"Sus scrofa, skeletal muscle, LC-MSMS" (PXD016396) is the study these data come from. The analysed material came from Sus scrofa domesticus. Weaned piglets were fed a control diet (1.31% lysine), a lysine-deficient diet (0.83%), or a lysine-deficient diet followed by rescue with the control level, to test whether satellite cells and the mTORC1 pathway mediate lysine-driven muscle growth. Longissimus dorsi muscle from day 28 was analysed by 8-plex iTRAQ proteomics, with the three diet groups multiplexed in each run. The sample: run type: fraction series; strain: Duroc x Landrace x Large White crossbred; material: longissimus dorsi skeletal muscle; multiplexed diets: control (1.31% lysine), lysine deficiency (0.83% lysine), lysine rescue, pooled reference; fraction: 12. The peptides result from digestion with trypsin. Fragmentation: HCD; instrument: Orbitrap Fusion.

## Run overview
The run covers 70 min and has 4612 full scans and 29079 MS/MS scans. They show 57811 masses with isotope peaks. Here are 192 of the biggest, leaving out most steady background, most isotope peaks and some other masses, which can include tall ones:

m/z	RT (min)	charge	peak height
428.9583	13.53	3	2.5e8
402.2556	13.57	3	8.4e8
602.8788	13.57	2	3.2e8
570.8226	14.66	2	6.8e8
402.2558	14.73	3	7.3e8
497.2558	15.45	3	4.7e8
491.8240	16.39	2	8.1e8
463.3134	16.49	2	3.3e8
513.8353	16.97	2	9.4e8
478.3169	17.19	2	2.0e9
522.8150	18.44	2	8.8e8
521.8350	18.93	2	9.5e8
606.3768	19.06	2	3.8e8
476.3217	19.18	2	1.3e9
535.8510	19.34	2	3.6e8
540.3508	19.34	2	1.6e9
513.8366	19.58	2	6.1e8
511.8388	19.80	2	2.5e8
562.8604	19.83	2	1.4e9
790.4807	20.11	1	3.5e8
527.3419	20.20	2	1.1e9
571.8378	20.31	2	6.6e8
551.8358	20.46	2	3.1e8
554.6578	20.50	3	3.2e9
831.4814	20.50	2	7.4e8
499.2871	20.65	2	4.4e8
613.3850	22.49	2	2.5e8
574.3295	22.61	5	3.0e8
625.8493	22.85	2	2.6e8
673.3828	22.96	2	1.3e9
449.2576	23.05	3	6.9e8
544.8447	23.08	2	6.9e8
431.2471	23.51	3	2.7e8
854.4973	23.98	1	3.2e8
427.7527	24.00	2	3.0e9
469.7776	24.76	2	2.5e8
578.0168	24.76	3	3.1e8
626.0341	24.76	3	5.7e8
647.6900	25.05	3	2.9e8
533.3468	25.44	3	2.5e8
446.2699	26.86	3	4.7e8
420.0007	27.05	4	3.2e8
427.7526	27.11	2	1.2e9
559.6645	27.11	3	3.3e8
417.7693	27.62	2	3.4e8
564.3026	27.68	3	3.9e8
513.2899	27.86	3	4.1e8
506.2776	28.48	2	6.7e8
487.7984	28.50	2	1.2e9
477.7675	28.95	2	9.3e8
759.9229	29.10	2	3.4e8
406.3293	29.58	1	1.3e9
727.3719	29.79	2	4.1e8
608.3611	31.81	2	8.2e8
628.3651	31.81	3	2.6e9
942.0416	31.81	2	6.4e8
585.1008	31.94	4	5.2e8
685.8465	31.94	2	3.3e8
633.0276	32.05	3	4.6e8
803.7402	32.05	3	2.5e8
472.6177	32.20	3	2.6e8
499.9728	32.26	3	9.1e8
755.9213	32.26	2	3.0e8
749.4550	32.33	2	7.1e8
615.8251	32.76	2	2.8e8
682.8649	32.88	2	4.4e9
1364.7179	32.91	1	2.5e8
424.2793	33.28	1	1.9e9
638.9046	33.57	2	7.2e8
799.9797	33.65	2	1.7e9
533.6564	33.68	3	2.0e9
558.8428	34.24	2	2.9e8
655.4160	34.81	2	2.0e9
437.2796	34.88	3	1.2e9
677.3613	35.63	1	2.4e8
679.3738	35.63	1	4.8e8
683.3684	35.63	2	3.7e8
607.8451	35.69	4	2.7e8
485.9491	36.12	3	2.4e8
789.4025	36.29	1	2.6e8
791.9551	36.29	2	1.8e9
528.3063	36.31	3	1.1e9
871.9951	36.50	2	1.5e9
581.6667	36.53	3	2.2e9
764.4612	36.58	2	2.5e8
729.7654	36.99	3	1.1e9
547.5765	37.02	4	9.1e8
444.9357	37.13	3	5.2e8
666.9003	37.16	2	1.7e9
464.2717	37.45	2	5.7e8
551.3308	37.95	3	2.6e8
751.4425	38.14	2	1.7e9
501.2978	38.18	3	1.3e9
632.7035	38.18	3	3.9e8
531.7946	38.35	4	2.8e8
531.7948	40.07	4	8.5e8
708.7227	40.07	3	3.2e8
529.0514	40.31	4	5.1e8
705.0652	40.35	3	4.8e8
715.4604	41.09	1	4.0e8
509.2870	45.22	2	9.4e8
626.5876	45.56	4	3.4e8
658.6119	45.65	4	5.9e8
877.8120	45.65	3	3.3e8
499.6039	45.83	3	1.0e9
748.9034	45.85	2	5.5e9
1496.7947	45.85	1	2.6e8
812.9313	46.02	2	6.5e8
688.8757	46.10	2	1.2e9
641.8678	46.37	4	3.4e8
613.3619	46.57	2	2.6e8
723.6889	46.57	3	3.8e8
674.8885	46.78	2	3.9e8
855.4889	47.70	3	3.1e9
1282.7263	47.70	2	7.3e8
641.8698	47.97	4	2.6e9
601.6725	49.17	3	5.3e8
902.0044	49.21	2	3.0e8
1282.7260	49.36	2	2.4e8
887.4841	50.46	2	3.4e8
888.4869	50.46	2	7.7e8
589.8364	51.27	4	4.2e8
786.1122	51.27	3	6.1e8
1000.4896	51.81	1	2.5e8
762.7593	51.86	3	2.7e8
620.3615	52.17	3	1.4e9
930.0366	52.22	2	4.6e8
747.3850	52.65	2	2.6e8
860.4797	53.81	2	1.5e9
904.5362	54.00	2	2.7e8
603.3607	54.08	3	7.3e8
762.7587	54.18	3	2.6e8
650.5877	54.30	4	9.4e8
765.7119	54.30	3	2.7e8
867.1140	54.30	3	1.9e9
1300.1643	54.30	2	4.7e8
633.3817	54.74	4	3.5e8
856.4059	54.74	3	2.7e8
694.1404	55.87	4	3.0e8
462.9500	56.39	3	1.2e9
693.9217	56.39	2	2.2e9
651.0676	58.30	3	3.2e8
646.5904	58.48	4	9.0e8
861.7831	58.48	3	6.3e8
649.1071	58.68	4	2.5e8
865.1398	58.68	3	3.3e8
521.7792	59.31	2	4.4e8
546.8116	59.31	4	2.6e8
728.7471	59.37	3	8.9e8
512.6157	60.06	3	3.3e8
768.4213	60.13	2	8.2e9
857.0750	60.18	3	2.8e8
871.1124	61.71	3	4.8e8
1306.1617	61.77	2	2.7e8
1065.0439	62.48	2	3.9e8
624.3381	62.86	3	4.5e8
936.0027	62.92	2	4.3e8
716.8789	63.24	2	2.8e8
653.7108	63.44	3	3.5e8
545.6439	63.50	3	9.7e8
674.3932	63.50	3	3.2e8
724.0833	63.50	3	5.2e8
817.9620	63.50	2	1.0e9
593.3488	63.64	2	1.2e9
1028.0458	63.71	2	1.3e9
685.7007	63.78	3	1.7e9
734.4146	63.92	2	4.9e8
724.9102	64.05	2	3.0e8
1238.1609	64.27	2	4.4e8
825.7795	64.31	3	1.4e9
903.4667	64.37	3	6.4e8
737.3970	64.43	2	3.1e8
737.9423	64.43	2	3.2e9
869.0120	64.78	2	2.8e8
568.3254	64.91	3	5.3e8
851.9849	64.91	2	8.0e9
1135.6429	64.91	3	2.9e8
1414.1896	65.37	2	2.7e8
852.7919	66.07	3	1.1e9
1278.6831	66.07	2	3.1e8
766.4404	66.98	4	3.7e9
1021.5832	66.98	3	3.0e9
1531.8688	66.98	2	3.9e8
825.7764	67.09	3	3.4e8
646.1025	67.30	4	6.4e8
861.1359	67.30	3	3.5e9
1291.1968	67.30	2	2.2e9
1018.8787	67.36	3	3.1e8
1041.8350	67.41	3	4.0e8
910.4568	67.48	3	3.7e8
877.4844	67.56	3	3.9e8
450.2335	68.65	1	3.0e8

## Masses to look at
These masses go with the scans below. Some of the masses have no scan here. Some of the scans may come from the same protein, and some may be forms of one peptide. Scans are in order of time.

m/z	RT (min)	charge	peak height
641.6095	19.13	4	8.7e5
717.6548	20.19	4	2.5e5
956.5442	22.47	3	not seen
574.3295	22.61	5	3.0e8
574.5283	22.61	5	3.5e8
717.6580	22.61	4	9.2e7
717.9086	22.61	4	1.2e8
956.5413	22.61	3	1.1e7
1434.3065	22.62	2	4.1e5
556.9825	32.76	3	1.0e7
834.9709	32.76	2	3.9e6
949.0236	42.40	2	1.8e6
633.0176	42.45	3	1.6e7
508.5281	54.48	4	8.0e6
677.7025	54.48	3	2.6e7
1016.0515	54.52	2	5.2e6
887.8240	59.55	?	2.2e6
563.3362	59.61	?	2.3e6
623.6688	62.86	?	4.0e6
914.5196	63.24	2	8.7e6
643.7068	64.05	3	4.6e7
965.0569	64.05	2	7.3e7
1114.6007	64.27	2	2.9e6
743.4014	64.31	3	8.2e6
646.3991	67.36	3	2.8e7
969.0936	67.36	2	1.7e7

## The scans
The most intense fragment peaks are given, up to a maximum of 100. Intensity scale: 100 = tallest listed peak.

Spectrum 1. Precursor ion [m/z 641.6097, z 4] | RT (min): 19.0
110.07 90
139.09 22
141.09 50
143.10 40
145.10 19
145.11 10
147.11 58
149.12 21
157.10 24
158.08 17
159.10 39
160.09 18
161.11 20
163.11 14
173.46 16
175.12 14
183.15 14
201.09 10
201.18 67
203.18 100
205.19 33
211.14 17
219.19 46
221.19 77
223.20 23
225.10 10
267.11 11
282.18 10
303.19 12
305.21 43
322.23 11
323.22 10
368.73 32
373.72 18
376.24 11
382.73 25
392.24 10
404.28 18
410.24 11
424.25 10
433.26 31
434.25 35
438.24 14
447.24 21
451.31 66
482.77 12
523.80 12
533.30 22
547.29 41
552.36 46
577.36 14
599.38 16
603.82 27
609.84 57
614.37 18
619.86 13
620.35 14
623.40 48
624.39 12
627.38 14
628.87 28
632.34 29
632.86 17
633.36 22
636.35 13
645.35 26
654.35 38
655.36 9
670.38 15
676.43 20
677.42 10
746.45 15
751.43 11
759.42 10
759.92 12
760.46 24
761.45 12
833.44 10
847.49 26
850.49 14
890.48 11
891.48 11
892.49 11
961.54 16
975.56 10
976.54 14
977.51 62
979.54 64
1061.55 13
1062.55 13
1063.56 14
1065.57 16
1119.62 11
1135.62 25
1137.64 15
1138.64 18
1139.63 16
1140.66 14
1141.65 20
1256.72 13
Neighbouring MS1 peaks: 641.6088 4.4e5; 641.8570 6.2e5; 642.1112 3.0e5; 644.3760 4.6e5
Peaks accounted for: 110.07 is H immonium; 282.18 is int(PLA); 303.19 is y3-H2O++; 305.21 is tag ion; 373.72 is b4-H2O++; 382.73 is b4++; 410.24 is int(PLAQ); 424.25 is y5++; 438.24 is b5-H2O++; 447.24 is b5++; 451.31 is y1; 482.77 is b6++; 523.80 is y7++; 547.29 is b7++; 552.36 is y2; 599.38 is a3; 603.82 is b8++; 619.86 is y9-H2O++; 620.35 is y9-NH3++; 623.40 is y3; 627.38 is b3; 628.87 is y9++; 645.35 is b9-H2O++; 654.35 is b9++; 670.38 is y10-H2O++; 759.42 is b11++; 759.92 is b11++ isotope; 760.46 is y4; 847.49 is y5; 891.48 is y14-H2O++; 975.56 is y6; 1141.65 is y8-H2O; 1256.72 is y9
Sequence: [iTRAQ8plex]-KGHHEAELTPLAQSHATK[iTRAQ8plex] (confidence 0.95); or K[iTRAQ8plex]GHHEAELTPLAQSHATK[iTRAQ8plex] (confidence 0.05)
Localization is not certain.
Protein: Myoglobin (MB, P02189)

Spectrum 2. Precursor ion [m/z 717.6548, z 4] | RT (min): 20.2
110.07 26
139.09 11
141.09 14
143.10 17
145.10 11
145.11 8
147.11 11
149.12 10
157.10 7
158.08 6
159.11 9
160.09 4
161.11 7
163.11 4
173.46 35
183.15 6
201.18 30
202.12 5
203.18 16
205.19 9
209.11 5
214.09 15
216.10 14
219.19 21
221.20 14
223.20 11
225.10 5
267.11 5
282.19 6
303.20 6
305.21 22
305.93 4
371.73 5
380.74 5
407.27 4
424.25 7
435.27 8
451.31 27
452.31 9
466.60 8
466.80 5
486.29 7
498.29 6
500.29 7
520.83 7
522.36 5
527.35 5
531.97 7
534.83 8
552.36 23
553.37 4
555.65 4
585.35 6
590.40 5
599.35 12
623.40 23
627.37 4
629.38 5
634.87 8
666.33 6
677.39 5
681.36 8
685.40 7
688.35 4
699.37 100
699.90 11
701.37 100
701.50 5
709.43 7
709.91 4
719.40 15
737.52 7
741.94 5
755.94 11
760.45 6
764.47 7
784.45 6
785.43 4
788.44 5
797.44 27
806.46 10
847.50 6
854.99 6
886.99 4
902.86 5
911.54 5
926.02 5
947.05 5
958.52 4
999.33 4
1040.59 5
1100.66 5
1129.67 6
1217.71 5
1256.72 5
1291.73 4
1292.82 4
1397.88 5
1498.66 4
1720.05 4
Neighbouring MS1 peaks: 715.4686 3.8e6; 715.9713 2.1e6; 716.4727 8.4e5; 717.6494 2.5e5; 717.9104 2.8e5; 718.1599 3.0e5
Relative to scan 1, this peptide measures about 304.18 Da heavier. The peaks in common include that scan's y1, y2, y3, y4, y5, y5++ and y9. Shifted by that mass, divided by the ion's charge: scan 1's b9++ to 806.46.
Peaks accounted for: 110.07 is H immonium; 303.20 is y3-H2O++; 371.73 is y4-H2O++; 380.74 is y4++; 424.25 is y5++; 451.31 is y1; 466.60 is b7+++; 534.83 is b4++; 552.36 is y2; 599.35 is b5++; 623.40 is y3; 634.87 is b6++; 737.52 is b1; 755.94 is b8++; 760.45 is y4; 797.44 is b9-H2O++; 806.46 is b9++; 847.50 is y5; 854.99 is b10++; 911.54 is b11++; 947.05 is b12++; 958.52 is y6-NH3; 1256.72 is y9
Sequence: [iTRAQ8plex]-K[iTRAQ8plex]GHHEAELTPLAQSHATK[iTRAQ8plex] (confidence 0.99)
Protein: Myoglobin (MB, P02189)

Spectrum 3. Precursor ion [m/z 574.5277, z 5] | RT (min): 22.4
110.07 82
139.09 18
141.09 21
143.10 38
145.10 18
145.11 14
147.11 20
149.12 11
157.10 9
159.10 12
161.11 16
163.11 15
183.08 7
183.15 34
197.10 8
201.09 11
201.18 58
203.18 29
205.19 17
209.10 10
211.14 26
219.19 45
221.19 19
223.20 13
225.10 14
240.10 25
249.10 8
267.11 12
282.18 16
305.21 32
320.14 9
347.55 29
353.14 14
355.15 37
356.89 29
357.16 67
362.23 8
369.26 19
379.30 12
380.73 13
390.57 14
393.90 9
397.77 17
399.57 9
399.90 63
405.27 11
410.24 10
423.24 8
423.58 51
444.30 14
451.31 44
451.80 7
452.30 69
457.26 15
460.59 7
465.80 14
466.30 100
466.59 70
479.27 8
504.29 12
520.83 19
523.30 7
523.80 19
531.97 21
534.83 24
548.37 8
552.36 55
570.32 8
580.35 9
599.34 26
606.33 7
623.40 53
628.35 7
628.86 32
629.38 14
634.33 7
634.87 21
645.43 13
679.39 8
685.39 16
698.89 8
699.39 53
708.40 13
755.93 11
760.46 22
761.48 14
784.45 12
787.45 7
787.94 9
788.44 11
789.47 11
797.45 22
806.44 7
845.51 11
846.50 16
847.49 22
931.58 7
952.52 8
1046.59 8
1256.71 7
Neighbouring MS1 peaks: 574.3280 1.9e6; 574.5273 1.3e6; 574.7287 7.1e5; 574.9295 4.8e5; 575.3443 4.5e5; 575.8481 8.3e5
Peaks accounted for: 110.07 is H immonium; 183.08 is int(EA-H2O); 183.15 is int(PL-CO); 197.10 is int(SH-CO); 201.09 is int(EA); 211.14 is int(PL); 225.10 is int(SH); 249.10 is int(HE-H2O); 267.11 is int(HE); 282.18 is int(PLA); 305.21 is tag ion; 356.89 is b4+++; 369.26 is b1++; 380.73 is y4++; 397.77 is b2++; 399.90 is b5+++; 410.24 is int(PLAQ); 423.58 is b6+++; 451.31 is y1; 466.30 is b3++; 466.59 is b7+++; 479.27 is y6-H2O++; 504.29 is b8+++; 523.80 is y7++; 534.83 is b4++; 552.36 is y2; 570.32 is b10+++; 599.34 is b5++; 623.40 is y3; 628.86 is y9++; 634.33 is int(PLAQSH); 634.87 is b6++; 679.39 is y10++; 699.39 is b7++; 755.93 is b8++; 760.46 is y4; 797.45 is b9-H2O++; 806.44 is b17+++; 847.49 is y5; 931.58 is b3; 1046.59 is y7; 1256.71 is y9
Sequence: [iTRAQ8plex]-K[iTRAQ8plex]GHHEAELTPLAQSHATK[iTRAQ8plex] as its M+1 isotope (confidence 0.99)
Protein: Myoglobin (MB, P02189)

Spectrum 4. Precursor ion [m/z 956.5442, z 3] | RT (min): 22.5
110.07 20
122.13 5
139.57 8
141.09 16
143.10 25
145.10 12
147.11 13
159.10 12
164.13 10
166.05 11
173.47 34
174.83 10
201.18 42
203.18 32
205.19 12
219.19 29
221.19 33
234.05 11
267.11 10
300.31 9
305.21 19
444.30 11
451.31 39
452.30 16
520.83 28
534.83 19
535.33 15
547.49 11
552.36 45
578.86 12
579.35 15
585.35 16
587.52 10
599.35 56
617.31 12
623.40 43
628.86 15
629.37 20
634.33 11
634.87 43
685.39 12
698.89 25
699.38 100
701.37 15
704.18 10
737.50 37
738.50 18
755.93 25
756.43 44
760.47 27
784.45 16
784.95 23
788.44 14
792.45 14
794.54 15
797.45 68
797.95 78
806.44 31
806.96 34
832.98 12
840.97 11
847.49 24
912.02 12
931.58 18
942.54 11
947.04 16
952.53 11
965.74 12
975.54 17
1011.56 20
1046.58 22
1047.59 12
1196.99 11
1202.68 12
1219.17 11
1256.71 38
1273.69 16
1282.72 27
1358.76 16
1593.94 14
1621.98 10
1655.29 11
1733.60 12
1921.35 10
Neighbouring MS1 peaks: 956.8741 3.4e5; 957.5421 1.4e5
Same neutral mass as scan 2, in a different charge state, but 2 min later. Recurring here: scan 2's b9++, b12++, y1, y2, y3, y4, y5 and y9.
Peaks accounted for: 110.07 is H immonium; 451.31 is y1; 534.83 is b4++; 535.33 is y2-NH3; 552.36 is y2; 599.35 is b5++; 623.40 is y3; 628.86 is y9++; 634.87 is b6++; 699.38 is b7++; 737.50 is b1; 755.93 is b8++; 756.43 is b8++ isotope; 760.47 is y4; 794.54 is b2; 797.45 is b9-H2O++; 797.95 is b9-NH3++; 806.44 is b9++; 847.49 is y5; 931.58 is b3; 947.04 is b12++; 975.54 is y6; 1046.58 is y7; 1256.71 is y9
Sequence: [iTRAQ8plex]-K[iTRAQ8plex]GHHEAELTPLAQSHATK[iTRAQ8plex] (confidence 0.99)
Protein: Myoglobin (MB, P02189)

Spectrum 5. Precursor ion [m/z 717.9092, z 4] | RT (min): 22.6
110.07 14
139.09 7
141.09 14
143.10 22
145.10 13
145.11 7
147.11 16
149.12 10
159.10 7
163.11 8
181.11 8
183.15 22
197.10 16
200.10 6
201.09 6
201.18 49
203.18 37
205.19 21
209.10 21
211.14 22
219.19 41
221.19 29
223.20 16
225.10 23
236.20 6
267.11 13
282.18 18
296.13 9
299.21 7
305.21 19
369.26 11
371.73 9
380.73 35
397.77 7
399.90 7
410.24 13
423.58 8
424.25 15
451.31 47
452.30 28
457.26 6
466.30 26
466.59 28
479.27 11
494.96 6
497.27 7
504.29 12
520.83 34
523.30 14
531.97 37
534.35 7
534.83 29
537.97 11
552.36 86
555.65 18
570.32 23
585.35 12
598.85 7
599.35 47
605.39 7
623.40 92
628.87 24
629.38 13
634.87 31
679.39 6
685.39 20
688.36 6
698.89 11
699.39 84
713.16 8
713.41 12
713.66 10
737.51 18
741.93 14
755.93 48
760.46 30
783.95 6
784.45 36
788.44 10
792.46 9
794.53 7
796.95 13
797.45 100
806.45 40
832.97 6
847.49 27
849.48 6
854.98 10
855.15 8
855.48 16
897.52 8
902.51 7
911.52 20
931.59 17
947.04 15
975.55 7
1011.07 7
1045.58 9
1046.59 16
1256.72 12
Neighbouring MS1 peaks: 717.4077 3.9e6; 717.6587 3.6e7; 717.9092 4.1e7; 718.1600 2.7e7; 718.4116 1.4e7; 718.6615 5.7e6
Peaks accounted for: 110.07 is H immonium; 181.11 is int(HA-CO); 183.15 is int(PL-CO); 197.10 is int(SH-CO); 200.10 is int(AQ); 201.09 is int(EA); 209.10 is int(HA); 211.14 is int(PL); 225.10 is int(SH); 267.11 is int(HE); 282.18 is int(PLA); 296.13 is int(SHA); 369.26 is b1++; 371.73 is y4-H2O++; 380.73 is y4++; 397.77 is b2++; 399.90 is b5+++; 410.24 is int(PLAQ); 423.58 is b6+++; 424.25 is y5++; 451.31 is y1; 466.30 is b3++; 466.59 is b7+++; 479.27 is y6-H2O++; 497.27 is int(PLAQS); 504.29 is b8+++; 534.83 is b4++; 537.97 is b9+++; 552.36 is y2; 570.32 is b10+++; 599.35 is b5++; 605.39 is y3-H2O; 623.40 is y3; 628.87 is y9++; 634.87 is b6++; 679.39 is y10++; 699.39 is b7++; 713.16 is parent-H2O++++; 713.41 is parent-NH3++++; 713.66 is parent-NH3++++ isotope; 737.51 is b1; 755.93 is b8++; 760.46 is y4; 794.53 is b2; 797.45 is b9-H2O++; 806.45 is b9++; 847.49 is y5; 854.98 is b10++; 855.48 is b10++ isotope; 902.51 is b11-H2O++; 911.52 is b11++; 931.59 is b3; 947.04 is b12++; 975.55 is y6; 1011.07 is b13++; 1045.58 is b14-H2O++; 1046.59 is y7; 1256.72 is y9
Sequence: [iTRAQ8plex]-K[iTRAQ8plex]GHHEAELTPLAQSHATK[iTRAQ8plex] as its M+1 isotope (confidence 0.99)
Protein: Myoglobin (MB, P02189)

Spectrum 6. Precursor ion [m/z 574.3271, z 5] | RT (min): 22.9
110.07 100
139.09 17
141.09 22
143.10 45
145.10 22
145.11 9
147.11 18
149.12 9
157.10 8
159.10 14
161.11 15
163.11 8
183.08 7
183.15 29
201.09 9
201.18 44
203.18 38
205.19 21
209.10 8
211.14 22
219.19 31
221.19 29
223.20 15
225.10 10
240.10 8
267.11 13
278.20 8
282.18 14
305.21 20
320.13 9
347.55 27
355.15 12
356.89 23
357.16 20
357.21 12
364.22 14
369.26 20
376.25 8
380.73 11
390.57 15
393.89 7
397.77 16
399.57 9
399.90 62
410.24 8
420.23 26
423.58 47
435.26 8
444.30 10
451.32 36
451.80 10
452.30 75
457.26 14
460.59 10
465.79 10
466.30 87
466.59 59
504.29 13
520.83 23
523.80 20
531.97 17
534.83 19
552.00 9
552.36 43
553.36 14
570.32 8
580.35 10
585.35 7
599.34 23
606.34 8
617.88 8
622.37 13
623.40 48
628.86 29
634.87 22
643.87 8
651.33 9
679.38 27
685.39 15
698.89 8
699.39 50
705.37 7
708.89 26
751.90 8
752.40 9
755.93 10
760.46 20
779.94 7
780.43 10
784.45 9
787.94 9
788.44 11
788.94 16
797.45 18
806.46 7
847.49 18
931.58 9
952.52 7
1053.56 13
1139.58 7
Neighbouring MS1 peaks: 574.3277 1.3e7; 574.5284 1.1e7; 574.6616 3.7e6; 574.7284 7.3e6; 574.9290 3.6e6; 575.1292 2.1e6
The same neutral mass as scan 2, at another charge, but 3 min later. The peaks in common include that scan's b8++, b9++, y1, y2, y3, y4, y4++ and y5.
Peaks accounted for: 110.07 is H immonium; 183.08 is int(EA-H2O); 183.15 is int(PL-CO); 201.09 is int(EA); 211.14 is int(PL); 225.10 is int(SH); 267.11 is int(HE); 282.18 is int(PLA); 305.21 is tag ion; 356.89 is b4+++; 369.26 is b1++; 380.73 is y4++; 397.77 is b2++; 399.90 is b5+++; 410.24 is int(PLAQ); 423.58 is b6+++; 451.32 is y1; 466.30 is b3++; 466.59 is b7+++; 504.29 is b8+++; 523.80 is y7++; 534.83 is b4++; 552.36 is y2; 570.32 is b10+++; 599.34 is b5++; 623.40 is y3; 628.86 is y9++; 634.87 is b6++; 679.38 is y10++; 699.39 is b7++; 755.93 is b8++; 760.46 is y4; 797.45 is b9-H2O++; 806.46 is b9++; 847.49 is y5; 931.58 is b3
Sequence: [iTRAQ8plex]-K[iTRAQ8plex]GHHEAELTPLAQSHATK[iTRAQ8plex] (confidence 0.99)
Protein: Myoglobin (MB, P02189)

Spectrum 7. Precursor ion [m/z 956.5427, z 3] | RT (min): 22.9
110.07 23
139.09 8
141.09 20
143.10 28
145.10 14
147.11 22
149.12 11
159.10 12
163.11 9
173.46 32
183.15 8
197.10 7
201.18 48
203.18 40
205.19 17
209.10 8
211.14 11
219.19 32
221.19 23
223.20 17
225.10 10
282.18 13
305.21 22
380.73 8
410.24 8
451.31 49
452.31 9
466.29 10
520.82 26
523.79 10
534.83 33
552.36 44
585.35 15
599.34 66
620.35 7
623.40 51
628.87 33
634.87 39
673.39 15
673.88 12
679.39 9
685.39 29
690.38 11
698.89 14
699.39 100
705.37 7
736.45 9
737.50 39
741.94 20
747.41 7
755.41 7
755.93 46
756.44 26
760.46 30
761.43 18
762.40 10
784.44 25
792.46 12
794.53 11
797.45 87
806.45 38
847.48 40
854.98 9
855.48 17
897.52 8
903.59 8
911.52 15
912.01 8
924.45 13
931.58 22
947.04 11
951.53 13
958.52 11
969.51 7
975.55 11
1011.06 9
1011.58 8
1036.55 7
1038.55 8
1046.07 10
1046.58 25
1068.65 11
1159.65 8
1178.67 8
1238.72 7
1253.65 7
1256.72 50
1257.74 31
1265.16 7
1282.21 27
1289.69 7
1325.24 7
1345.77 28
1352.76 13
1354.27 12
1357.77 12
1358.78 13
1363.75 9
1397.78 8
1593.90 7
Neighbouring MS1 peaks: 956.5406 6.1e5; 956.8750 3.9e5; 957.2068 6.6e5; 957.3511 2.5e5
The same precursor as scan 4 and at about the same time. Shared peaks include scan 4's y2, y3, y4, y5, y6, y7, y9 and y9++.
Peaks accounted for: 110.07 is H immonium; 183.15 is int(PL-CO); 197.10 is int(SH-CO); 211.14 is int(PL); 225.10 is int(SH); 282.18 is int(PLA); 305.21 is tag ion; 380.73 is y4++; 451.31 is y1; 466.29 is b3++; 523.79 is y7++; 534.83 is b4++; 552.36 is y2; 599.34 is b5++; 620.35 is y9-NH3++; 623.40 is y3; 628.87 is y9++; 634.87 is b6++; 679.39 is y10++; 690.38 is b7-H2O++; 699.39 is b7++; 737.50 is b1; 747.41 is b8-NH3++; 755.93 is b8++; 760.46 is y4; 794.53 is b2; 797.45 is b9-H2O++; 806.45 is b9++; 847.48 is y5; 854.98 is b10++; 855.48 is b10++ isotope; 903.59 is a3; 911.52 is b11++; 931.58 is b3; 947.04 is b12++; 958.52 is y6-NH3; 975.55 is y6; 1011.06 is b13++; 1046.07 is b14-NH3++; 1046.58 is y7; 1068.65 is b4; 1159.65 is y8; 1238.72 is y9-H2O; 1256.72 is y9; 1357.77 is y10; 1358.78 is y10 isotope; 1397.78 is b7; 1593.90 is b9-H2O
Sequence: [iTRAQ8plex]-K[iTRAQ8plex]GHHEAELTPLAQSHATK[iTRAQ8plex] (confidence 0.99)
Protein: Myoglobin (MB, P02189)

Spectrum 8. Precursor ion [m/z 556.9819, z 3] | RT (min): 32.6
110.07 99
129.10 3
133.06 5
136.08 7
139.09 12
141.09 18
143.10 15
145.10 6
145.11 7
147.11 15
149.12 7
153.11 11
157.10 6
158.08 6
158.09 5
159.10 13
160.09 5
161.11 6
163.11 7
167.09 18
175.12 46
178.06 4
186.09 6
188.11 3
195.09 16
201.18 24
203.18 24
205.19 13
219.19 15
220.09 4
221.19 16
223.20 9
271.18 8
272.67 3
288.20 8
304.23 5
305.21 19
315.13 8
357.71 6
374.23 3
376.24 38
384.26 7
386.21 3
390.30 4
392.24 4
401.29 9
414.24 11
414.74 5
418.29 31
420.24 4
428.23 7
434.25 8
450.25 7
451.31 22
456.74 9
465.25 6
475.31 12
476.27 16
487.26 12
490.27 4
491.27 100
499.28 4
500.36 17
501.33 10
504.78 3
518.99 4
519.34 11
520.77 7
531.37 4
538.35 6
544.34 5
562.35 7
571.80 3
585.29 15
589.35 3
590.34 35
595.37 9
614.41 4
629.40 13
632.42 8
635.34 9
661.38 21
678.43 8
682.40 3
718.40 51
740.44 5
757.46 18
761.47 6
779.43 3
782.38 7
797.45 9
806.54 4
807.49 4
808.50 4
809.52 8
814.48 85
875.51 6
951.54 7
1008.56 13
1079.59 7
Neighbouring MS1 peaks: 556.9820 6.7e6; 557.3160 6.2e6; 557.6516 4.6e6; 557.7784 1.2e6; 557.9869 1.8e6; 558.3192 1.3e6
Peaks accounted for: 110.07 is H immonium; 158.09 is y1-NH3; 167.09 is int(GH-CO); 175.12 is y1; 186.09 is int(GQ); 195.09 is int(GH); 271.18 is y2-NH3; 288.20 is y2; 315.13 is int(GQE); 376.24 is b1; 384.26 is y3-NH3; 401.29 is y3; 428.23 is b6++; 456.74 is b7++; 476.27 is y8++; 491.27 is b2; 500.36 is y4; 504.78 is y9++; 520.77 is b8++; 562.35 is a3; 585.29 is b9++; 590.34 is b3; 629.40 is y5; 661.38 is b4; 718.40 is b5; 740.44 is y6-NH3; 757.46 is y6; 797.45 is y7-NH3; 814.48 is y7; 951.54 is y8; 1008.56 is y9; 1079.59 is y10
Sequence: [iTRAQ8plex]-ADVAGHGQEVLIR (confidence 0.99)
Protein: Myoglobin (MB, P02189)

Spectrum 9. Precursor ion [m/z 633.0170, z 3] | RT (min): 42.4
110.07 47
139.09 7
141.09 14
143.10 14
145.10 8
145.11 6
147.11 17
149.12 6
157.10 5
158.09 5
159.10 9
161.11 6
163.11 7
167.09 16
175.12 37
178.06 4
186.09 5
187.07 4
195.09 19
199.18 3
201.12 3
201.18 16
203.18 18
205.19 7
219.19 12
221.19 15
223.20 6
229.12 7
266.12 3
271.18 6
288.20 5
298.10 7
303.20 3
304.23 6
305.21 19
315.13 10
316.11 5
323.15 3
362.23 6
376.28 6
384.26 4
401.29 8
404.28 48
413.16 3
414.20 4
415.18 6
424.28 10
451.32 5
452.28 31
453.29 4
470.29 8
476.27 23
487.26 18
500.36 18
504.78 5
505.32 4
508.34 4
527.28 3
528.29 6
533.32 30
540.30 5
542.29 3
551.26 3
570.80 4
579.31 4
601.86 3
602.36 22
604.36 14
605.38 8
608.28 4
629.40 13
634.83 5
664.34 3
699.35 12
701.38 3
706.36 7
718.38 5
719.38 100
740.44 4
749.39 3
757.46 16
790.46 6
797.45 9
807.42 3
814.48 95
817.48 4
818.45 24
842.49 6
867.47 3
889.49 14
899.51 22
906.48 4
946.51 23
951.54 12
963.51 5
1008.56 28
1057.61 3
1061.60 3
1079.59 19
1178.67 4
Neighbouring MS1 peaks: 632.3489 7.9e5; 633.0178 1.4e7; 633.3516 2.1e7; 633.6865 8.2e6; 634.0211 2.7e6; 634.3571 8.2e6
Against scan 8, the neutral mass is about 228.11 Da heavier. The peaks in common include scan 8's y5, y6, y7, y8, y8++, y9, y9++ and y10. Moved by the same mass: scan 8's b1 to 604.36 (b3 here), b2 to 719.38 (b4 here), b3 to 818.45 (b5 here), b4 to 889.49 (b6 here), b5 to 946.51 (b7 here).
Peaks accounted for: 110.07 is H immonium; 158.09 is y1-NH3; 167.09 is int(GH-CO); 175.12 is y1; 186.09 is int(GQ); 187.07 is int(AD); 195.09 is int(GH); 201.12 is int(EV-CO); 229.12 is int(EV); 266.12 is int(AGH); 271.18 is y2-NH3; 288.20 is y2; 298.10 is int(EAD-H2O); 315.13 is int(GQE); 316.11 is int(EAD); 323.15 is int(HGQ); 376.28 is a1; 384.26 is y3-NH3; 401.29 is y3; 404.28 is b1; 414.20 is int(GQEV); 476.27 is y8++; 500.36 is y4; 504.78 is y9++; 505.32 is a2; 533.32 is b2; 540.30 is y10++; 542.29 is b8++; 570.80 is b9++; 604.36 is b3; 629.40 is y5; 634.83 is b10++; 699.35 is b11++; 701.38 is b4-H2O; 719.38 is b4; 740.44 is y6-NH3; 757.46 is y6; 790.46 is a5; 797.45 is y7-NH3; 814.48 is y7; 818.45 is b5; 889.49 is b6; 946.51 is b7; 951.54 is y8; 1008.56 is y9; 1079.59 is y10; 1178.67 is y11
Sequence: [iTRAQ8plex]-VEADVAGHGQEVLIR (confidence 0.99)
Protein: Myoglobin (MB, P02189)

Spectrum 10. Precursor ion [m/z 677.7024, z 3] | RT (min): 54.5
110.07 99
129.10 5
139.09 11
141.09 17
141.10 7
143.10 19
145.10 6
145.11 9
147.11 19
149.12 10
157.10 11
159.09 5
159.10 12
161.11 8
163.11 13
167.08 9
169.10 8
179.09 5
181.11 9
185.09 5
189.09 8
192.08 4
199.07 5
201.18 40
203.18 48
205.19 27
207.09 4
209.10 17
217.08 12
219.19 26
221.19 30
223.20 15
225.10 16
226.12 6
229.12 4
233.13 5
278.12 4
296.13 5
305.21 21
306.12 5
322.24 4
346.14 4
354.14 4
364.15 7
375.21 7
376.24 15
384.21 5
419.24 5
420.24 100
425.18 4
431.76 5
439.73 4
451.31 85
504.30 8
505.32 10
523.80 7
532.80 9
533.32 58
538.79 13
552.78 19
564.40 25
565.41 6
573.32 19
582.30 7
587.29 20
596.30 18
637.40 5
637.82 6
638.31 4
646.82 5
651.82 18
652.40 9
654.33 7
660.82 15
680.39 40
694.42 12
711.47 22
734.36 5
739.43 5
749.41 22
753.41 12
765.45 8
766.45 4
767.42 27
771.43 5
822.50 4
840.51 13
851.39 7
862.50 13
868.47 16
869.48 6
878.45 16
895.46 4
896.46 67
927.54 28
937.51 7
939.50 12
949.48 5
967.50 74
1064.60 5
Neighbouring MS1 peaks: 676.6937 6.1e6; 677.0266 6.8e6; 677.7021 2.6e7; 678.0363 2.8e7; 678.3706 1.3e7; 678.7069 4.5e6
Peaks accounted for: 110.07 is H immonium; 181.11 is int(AH-CO); 199.07 is int(SE-H2O); 207.09 is int(HS-H2O); 209.10 is int(AH); 217.08 is int(SE); 225.10 is int(HS); 278.12 is int(AHS-H2O); 296.13 is int(AHS); 346.14 is int(FSE-H2O); 354.14 is int(HSE); 364.15 is int(FSE); 420.24 is b1; 425.18 is int(SEAH); 451.31 is y1; 505.32 is a2; 523.80 is y6-H2O++; 532.80 is y6++; 533.32 is b2; 552.78 is b7++; 564.40 is y2; 587.29 is b8-H2O++; 596.30 is b8++; 651.82 is b9-H2O++; 652.40 is a3; 660.82 is b9++; 680.39 is b3; 711.47 is y3; 734.36 is b10++; 739.43 is a4; 749.41 is b4-H2O; 767.42 is b4; 822.50 is y4-H2O; 840.51 is y4; 868.47 is a5; 878.45 is b5-H2O; 896.46 is b5; 927.54 is y5; 939.50 is a6; 949.48 is b6-H2O; 967.50 is b6; 1064.60 is y6
Sequence: [iTRAQ8plex]-DLFSEAHSEFLK[iTRAQ8plex] (confidence 0.99)
Protein: Protein disulfide-isomerase (A0A4X1VB20)

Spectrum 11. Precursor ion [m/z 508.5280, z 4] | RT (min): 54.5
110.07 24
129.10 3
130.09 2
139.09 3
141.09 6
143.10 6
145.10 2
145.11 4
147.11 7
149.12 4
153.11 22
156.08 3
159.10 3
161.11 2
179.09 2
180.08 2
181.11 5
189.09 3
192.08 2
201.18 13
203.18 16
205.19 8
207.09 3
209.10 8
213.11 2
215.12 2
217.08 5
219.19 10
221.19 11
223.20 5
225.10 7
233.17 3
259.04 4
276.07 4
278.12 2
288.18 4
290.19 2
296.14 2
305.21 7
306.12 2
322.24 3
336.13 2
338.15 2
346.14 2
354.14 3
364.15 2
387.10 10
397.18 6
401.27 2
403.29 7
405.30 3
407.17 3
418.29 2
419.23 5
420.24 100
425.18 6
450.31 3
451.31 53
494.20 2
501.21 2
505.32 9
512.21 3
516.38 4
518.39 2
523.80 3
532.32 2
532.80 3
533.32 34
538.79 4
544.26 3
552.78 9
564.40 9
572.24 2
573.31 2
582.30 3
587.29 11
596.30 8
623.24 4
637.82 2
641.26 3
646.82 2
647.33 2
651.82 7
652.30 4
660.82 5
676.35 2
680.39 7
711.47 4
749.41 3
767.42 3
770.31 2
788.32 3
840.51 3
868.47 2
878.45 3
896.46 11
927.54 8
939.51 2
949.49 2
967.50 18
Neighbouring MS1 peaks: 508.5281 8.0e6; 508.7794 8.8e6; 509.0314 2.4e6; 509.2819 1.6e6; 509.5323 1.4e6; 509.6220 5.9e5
Same neutral mass as scan 10, at another charge and at about the same time. Recurring here: that scan's b8++, b9++, y1, y2, y3, y4, y5 and y6++.
Peaks accounted for: 110.07 is H immonium; 181.11 is int(AH-CO); 189.09 is int(SE-CO); 207.09 is int(HS-H2O); 209.10 is int(AH); 217.08 is int(SE); 225.10 is int(HS); 278.12 is int(AHS-H2O); 296.14 is int(AHS); 336.13 is int(HSE-H2O); 338.15 is int(EAH); 354.14 is int(HSE); 420.24 is b1; 425.18 is int(SEAH); 451.31 is y1; 501.21 is int(HSEF); 505.32 is a2; 523.80 is y6-H2O++; 532.80 is y6++; 533.32 is b2; 552.78 is b7++; 564.40 is y2; 587.29 is b8-H2O++; 596.30 is b8++; 651.82 is b9-H2O++; 660.82 is b9++; 676.35 is y9++; 680.39 is b3; 711.47 is y3; 749.41 is b4-H2O; 767.42 is b4; 840.51 is y4; 868.47 is a5; 878.45 is b5-H2O; 896.46 is b5; 927.54 is y5; 939.51 is a6; 949.49 is b6-H2O; 967.50 is b6
Sequence: [iTRAQ8plex]-DLFSEAHSEFLK[iTRAQ8plex] (confidence 0.99)
Protein: Protein disulfide-isomerase (A0A4X1VB20)

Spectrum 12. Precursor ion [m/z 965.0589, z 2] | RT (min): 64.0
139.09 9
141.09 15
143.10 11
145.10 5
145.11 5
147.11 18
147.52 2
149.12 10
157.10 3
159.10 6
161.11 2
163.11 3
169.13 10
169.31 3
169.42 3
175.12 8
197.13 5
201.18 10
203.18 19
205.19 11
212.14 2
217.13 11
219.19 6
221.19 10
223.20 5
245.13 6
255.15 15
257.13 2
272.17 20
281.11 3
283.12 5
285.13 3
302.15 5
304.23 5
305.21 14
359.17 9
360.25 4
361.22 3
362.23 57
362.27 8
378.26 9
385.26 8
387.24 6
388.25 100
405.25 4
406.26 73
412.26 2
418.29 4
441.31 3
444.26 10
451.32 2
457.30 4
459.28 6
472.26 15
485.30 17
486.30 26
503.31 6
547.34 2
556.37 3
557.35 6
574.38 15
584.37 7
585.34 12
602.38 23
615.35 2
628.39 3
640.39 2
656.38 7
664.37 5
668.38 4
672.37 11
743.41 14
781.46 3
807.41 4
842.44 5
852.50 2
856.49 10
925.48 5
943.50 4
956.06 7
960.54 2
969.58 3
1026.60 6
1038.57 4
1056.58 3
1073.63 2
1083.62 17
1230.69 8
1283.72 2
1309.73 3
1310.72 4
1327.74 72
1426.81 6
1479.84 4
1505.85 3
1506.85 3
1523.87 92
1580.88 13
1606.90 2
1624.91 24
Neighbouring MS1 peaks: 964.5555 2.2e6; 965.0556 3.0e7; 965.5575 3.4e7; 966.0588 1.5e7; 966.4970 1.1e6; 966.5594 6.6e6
Peaks accounted for: 169.13 is int(PV-CO); 175.12 is y1; 197.13 is int(PV); 217.13 is int(PF-CO); 245.13 is int(PF); 255.15 is y2-NH3; 272.17 is y2; 302.15 is int(PFG); 359.17 is int(PFGG); 385.26 is y3; 472.26 is int(PFGGL); 486.30 is y4; 503.31 is b2; 574.38 is a3; 584.37 is b3-H2O; 585.34 is int(PFGGLL); 602.38 is b3; 615.35 is y5; 664.37 is y13++; 672.37 is y6; 743.41 is y7; 856.49 is y8; 956.06 is parent-H2O++; 960.54 is b7; 969.58 is y9; 1026.60 is y10; 1073.63 is b8; 1083.62 is y11; 1230.69 is y12; 1309.73 is y13-H2O; 1310.72 is y13-NH3; 1327.74 is y13; 1426.81 is y14; 1505.85 is y15-H2O; 1506.85 is y15-NH3; 1523.87 is y15
Sequence: [iTRAQ8plex]-TPVPFGGLLAGETLPR (confidence 0.99)
Protein: Myozenin 3 (A0A8D1JR96)

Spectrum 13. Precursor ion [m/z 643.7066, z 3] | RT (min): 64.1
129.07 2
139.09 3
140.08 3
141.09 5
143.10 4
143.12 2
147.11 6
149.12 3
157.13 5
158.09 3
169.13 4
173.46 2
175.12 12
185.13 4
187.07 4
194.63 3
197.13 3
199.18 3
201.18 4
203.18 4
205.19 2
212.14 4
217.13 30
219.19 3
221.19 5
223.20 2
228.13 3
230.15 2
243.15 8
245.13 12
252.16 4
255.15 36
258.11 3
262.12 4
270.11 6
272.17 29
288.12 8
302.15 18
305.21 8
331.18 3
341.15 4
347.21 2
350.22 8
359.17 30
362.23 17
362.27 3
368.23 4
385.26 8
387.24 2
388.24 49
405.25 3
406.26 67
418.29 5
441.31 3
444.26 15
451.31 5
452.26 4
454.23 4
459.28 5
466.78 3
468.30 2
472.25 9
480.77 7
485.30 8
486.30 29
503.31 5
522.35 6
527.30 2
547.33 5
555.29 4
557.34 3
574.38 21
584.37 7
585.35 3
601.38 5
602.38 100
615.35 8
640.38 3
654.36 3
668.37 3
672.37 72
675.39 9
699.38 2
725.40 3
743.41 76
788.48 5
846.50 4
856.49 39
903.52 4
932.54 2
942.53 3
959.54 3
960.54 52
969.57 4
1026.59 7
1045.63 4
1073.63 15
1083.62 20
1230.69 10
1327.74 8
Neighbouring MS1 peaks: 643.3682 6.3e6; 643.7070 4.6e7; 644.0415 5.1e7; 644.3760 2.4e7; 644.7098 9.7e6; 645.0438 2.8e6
Same neutral mass as scan 12, in a different charge state and at about the same time. Recurring here: that scan's y6, y7, y8, y9, y10, y11, y12 and y13.
Peaks accounted for: 129.07 is int(AG); 157.13 is int(LA-CO); 158.09 is y1-NH3; 169.13 is int(PV-CO); 175.12 is y1; 185.13 is int(LA); 187.07 is int(GE); 197.13 is int(PV); 217.13 is int(PF-CO); 228.13 is int(GGL); 245.13 is int(PF); 255.15 is y2-NH3; 258.11 is int(AGE); 262.12 is int(FGG); 270.11 is int(GET-H2O); 272.17 is y2; 288.12 is int(GET); 302.15 is int(PFG); 359.17 is int(PFGG); 368.23 is y3-NH3; 385.26 is y3; 468.30 is y4-H2O; 472.25 is int(PFGGL); 486.30 is y4; 503.31 is b2; 555.29 is int(PVPFGG); 574.38 is a3; 584.37 is b3-H2O; 602.38 is b3; 615.35 is y5; 654.36 is y6-H2O; 672.37 is y6; 725.40 is y7-H2O; 743.41 is y7; 846.50 is b5; 856.49 is y8; 903.52 is b6; 942.53 is b7-H2O; 960.54 is b7; 969.57 is y9; 1026.59 is y10; 1045.63 is a8; 1073.63 is b8; 1083.62 is y11; 1230.69 is y12; 1327.74 is y13
Sequence: [iTRAQ8plex]-TPVPFGGLLAGETLPR (confidence 0.99)
Protein: Myozenin 3 (A0A8D1JR96)

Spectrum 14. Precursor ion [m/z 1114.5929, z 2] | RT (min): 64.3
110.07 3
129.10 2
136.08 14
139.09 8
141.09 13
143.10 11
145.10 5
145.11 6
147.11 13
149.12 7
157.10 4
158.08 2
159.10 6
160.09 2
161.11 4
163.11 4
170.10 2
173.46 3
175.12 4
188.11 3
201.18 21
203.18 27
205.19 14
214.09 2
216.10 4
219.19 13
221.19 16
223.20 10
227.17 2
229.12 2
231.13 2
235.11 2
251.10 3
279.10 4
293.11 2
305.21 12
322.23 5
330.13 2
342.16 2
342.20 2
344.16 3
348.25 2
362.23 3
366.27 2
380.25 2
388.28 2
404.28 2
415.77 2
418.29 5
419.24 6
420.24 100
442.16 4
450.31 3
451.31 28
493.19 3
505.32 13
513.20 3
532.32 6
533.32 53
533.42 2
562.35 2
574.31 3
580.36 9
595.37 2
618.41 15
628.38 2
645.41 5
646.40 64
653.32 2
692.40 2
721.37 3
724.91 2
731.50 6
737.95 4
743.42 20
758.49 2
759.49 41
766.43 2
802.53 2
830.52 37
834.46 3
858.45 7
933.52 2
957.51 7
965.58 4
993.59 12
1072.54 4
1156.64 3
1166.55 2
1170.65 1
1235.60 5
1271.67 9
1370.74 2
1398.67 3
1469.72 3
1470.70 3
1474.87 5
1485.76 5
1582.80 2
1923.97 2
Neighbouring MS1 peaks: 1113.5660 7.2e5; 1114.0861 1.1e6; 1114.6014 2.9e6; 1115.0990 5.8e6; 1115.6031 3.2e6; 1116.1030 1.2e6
Peaks accounted for: 136.08 is Y immonium; 227.17 is int(LL); 235.11 is int(AY); 251.10 is int(YD-CO); 279.10 is int(YD); 293.11 is int(YE); 420.24 is b1; 442.16 is int(YYD); 451.31 is y1; 505.32 is a2; 533.32 is b2; 562.35 is y2-H2O; 580.36 is y2; 618.41 is a3; 646.40 is b3; 731.50 is a4; 743.42 is y3; 759.49 is b4; 802.53 is a5; 830.52 is b5; 858.45 is y4; 957.51 is y5; 965.58 is a6; 993.59 is b6; 1072.54 is y6; 1156.64 is b7; 1235.60 is y7; 1271.67 is b8; 1370.74 is b9; 1398.67 is y8; 1469.72 is y9; 1485.76 is b10; 1582.80 is y10
Sequence: [iTRAQ8plex]-DLLLAYYDVDYEK[iTRAQ8plex] (confidence 0.99)
Protein: Protein disulfide-isomerase (A0A4X1VB20)

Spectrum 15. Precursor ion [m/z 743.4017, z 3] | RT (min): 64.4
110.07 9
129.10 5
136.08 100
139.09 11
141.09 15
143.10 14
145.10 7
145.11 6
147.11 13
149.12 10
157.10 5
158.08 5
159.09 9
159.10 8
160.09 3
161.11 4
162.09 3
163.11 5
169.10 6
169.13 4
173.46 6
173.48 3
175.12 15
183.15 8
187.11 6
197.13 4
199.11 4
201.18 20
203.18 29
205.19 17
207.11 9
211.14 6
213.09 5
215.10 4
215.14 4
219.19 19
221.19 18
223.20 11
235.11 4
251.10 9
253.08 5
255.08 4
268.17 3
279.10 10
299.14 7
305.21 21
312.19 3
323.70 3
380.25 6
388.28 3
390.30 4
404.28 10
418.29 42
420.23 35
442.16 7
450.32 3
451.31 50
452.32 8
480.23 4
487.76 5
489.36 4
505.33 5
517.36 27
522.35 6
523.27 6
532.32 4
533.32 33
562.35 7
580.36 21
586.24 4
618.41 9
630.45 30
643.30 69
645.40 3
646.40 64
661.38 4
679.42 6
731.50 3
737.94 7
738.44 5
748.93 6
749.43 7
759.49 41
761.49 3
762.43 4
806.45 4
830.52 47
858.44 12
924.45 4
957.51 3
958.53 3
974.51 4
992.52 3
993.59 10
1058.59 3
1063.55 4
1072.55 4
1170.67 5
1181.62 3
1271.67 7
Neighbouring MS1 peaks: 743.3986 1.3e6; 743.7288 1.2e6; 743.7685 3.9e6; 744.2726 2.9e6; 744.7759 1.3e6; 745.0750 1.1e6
Same neutral mass as scan 14, at another charge and at about the same time. Shared peaks include that scan's b5, b6, b8, y1, y2, y4, y5 and y6.
Peaks accounted for: 136.08 is Y immonium; 305.21 is tag ion; 420.23 is b1; 442.16 is int(YYD); 451.31 is y1; 505.33 is a2; 533.32 is b2; 562.35 is y2-H2O; 580.36 is y2; 618.41 is a3; 646.40 is b3; 759.49 is b4; 830.52 is b5; 858.44 is y4; 957.51 is y5; 993.59 is b6; 1072.55 is y6; 1271.67 is b8
Sequence: [iTRAQ8plex]-DLLLAYYDVDYEK[iTRAQ8plex] (confidence 0.99)
Protein: Protein disulfide-isomerase (A0A4X1VB20)

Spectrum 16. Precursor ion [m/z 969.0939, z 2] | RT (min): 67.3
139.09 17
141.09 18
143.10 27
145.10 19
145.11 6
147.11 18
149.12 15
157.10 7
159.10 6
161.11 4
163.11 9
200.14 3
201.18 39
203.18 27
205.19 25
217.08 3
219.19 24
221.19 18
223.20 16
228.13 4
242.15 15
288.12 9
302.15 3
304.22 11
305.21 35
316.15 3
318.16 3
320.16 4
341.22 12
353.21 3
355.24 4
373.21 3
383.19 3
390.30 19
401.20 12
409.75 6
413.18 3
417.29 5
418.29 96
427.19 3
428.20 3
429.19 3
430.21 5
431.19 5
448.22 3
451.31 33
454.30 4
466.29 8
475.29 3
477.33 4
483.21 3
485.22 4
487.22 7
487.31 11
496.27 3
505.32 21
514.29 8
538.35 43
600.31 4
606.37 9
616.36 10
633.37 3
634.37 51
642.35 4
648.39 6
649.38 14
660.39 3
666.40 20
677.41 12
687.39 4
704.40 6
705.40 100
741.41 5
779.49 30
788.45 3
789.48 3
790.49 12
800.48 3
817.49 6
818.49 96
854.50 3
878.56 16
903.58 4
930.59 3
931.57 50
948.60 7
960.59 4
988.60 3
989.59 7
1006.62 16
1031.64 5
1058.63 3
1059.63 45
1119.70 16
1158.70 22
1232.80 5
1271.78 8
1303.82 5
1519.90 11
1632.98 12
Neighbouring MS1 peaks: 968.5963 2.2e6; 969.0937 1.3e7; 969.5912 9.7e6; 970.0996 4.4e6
Peaks accounted for: 200.14 is int(QV-CO); 217.08 is int(SE); 228.13 is int(QV); 242.15 is int(IQ); 288.12 is int(SEA); 341.22 is int(IQV); 390.30 is a1; 401.20 is int(SEAI); 418.29 is b1; 451.31 is y1; 454.30 is int(IIQV); 477.33 is a2; 487.31 is b2-H2O; 505.32 is b2; 538.35 is y2; 606.37 is a3; 616.36 is b3-H2O; 634.37 is b3; 648.39 is y3-H2O; 649.38 is y3-NH3; 666.40 is y3; 677.41 is a4; 687.39 is b4-H2O; 705.40 is b4; 779.49 is y4; 790.49 is a5; 800.48 is b5-H2O; 818.49 is b5; 878.56 is y5; 903.58 is a6; 931.57 is b6; 960.59 is parent-NH3++; 988.60 is y6-H2O; 989.59 is y6-NH3; 1006.62 is y6; 1031.64 is a7; 1059.63 is b7; 1119.70 is y7; 1158.70 is b8; 1271.78 is b9; 1303.82 is y9; 1519.90 is y11
Sequence: [iTRAQ8plex]-ISEAIIQVLQSK[iTRAQ8plex] (confidence 0.99)
Protein: Myoglobin (MB, P02189)

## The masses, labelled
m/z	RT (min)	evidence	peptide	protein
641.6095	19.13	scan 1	[iTRAQ8plex]-KGHHEAELTPLAQSHATK[iTRAQ8plex] (site uncertain)	MB
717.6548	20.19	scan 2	[iTRAQ8plex]-K[iTRAQ8plex]GHHEAELTPLAQSHATK[iTRAQ8plex]	MB
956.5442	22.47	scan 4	[iTRAQ8plex]-K[iTRAQ8plex]GHHEAELTPLAQSHATK[iTRAQ8plex]	MB
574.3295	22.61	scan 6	[iTRAQ8plex]-K[iTRAQ8plex]GHHEAELTPLAQSHATK[iTRAQ8plex]	MB
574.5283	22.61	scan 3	[iTRAQ8plex]-K[iTRAQ8plex]GHHEAELTPLAQSHATK[iTRAQ8plex] as its M+1 isotope	MB
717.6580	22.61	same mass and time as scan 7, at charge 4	[iTRAQ8plex]-K[iTRAQ8plex]GHHEAELTPLAQSHATK[iTRAQ8plex]	MB
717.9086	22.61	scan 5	[iTRAQ8plex]-K[iTRAQ8plex]GHHEAELTPLAQSHATK[iTRAQ8plex] as its M+1 isotope	MB
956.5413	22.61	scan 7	[iTRAQ8plex]-K[iTRAQ8plex]GHHEAELTPLAQSHATK[iTRAQ8plex]	MB
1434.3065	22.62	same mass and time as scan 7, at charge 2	[iTRAQ8plex]-K[iTRAQ8plex]GHHEAELTPLAQSHATK[iTRAQ8plex]	MB
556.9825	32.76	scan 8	[iTRAQ8plex]-ADVAGHGQEVLIR	MB
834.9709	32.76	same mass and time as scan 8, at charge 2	[iTRAQ8plex]-ADVAGHGQEVLIR	MB
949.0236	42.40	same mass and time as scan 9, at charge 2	[iTRAQ8plex]-VEADVAGHGQEVLIR	MB
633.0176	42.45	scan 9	[iTRAQ8plex]-VEADVAGHGQEVLIR	MB
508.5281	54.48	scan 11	[iTRAQ8plex]-DLFSEAHSEFLK[iTRAQ8plex]	Protein disulfide-isomerase (A0A4X1VB20)
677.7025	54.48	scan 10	[iTRAQ8plex]-DLFSEAHSEFLK[iTRAQ8plex]	Protein disulfide-isomerase (A0A4X1VB20)
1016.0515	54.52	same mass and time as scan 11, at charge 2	[iTRAQ8plex]-DLFSEAHSEFLK[iTRAQ8plex]	Protein disulfide-isomerase (A0A4X1VB20)
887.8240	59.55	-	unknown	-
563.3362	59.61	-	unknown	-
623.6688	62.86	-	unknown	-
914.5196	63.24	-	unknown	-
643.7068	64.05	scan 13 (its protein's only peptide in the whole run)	[iTRAQ8plex]-TPVPFGGLLAGETLPR	Myozenin 3 (A0A8D1JR96) (rests on one peptide)
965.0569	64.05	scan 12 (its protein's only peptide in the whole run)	[iTRAQ8plex]-TPVPFGGLLAGETLPR	Myozenin 3 (A0A8D1JR96) (rests on one peptide)
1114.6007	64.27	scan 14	[iTRAQ8plex]-DLLLAYYDVDYEK[iTRAQ8plex]	Protein disulfide-isomerase (A0A4X1VB20)
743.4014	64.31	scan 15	[iTRAQ8plex]-DLLLAYYDVDYEK[iTRAQ8plex]	Protein disulfide-isomerase (A0A4X1VB20)
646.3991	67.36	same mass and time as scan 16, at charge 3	[iTRAQ8plex]-ISEAIIQVLQSK[iTRAQ8plex]	MB
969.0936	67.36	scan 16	[iTRAQ8plex]-ISEAIIQVLQSK[iTRAQ8plex]	MB

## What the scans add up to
- Scans 1, 2, 3, 4, 5, 6, 7, 8, 9 and 16: 4 peptides of Myoglobin (MB, P02189). These scans cover residues 18-32, 80-97 and 108-119 of its 154 residues.
- Scans 10, 11, 14 and 15: 2 peptides of Protein disulfide-isomerase (A0A4X1VB20). These scans cover residues 334-345 and 431-443 of its 677 residues.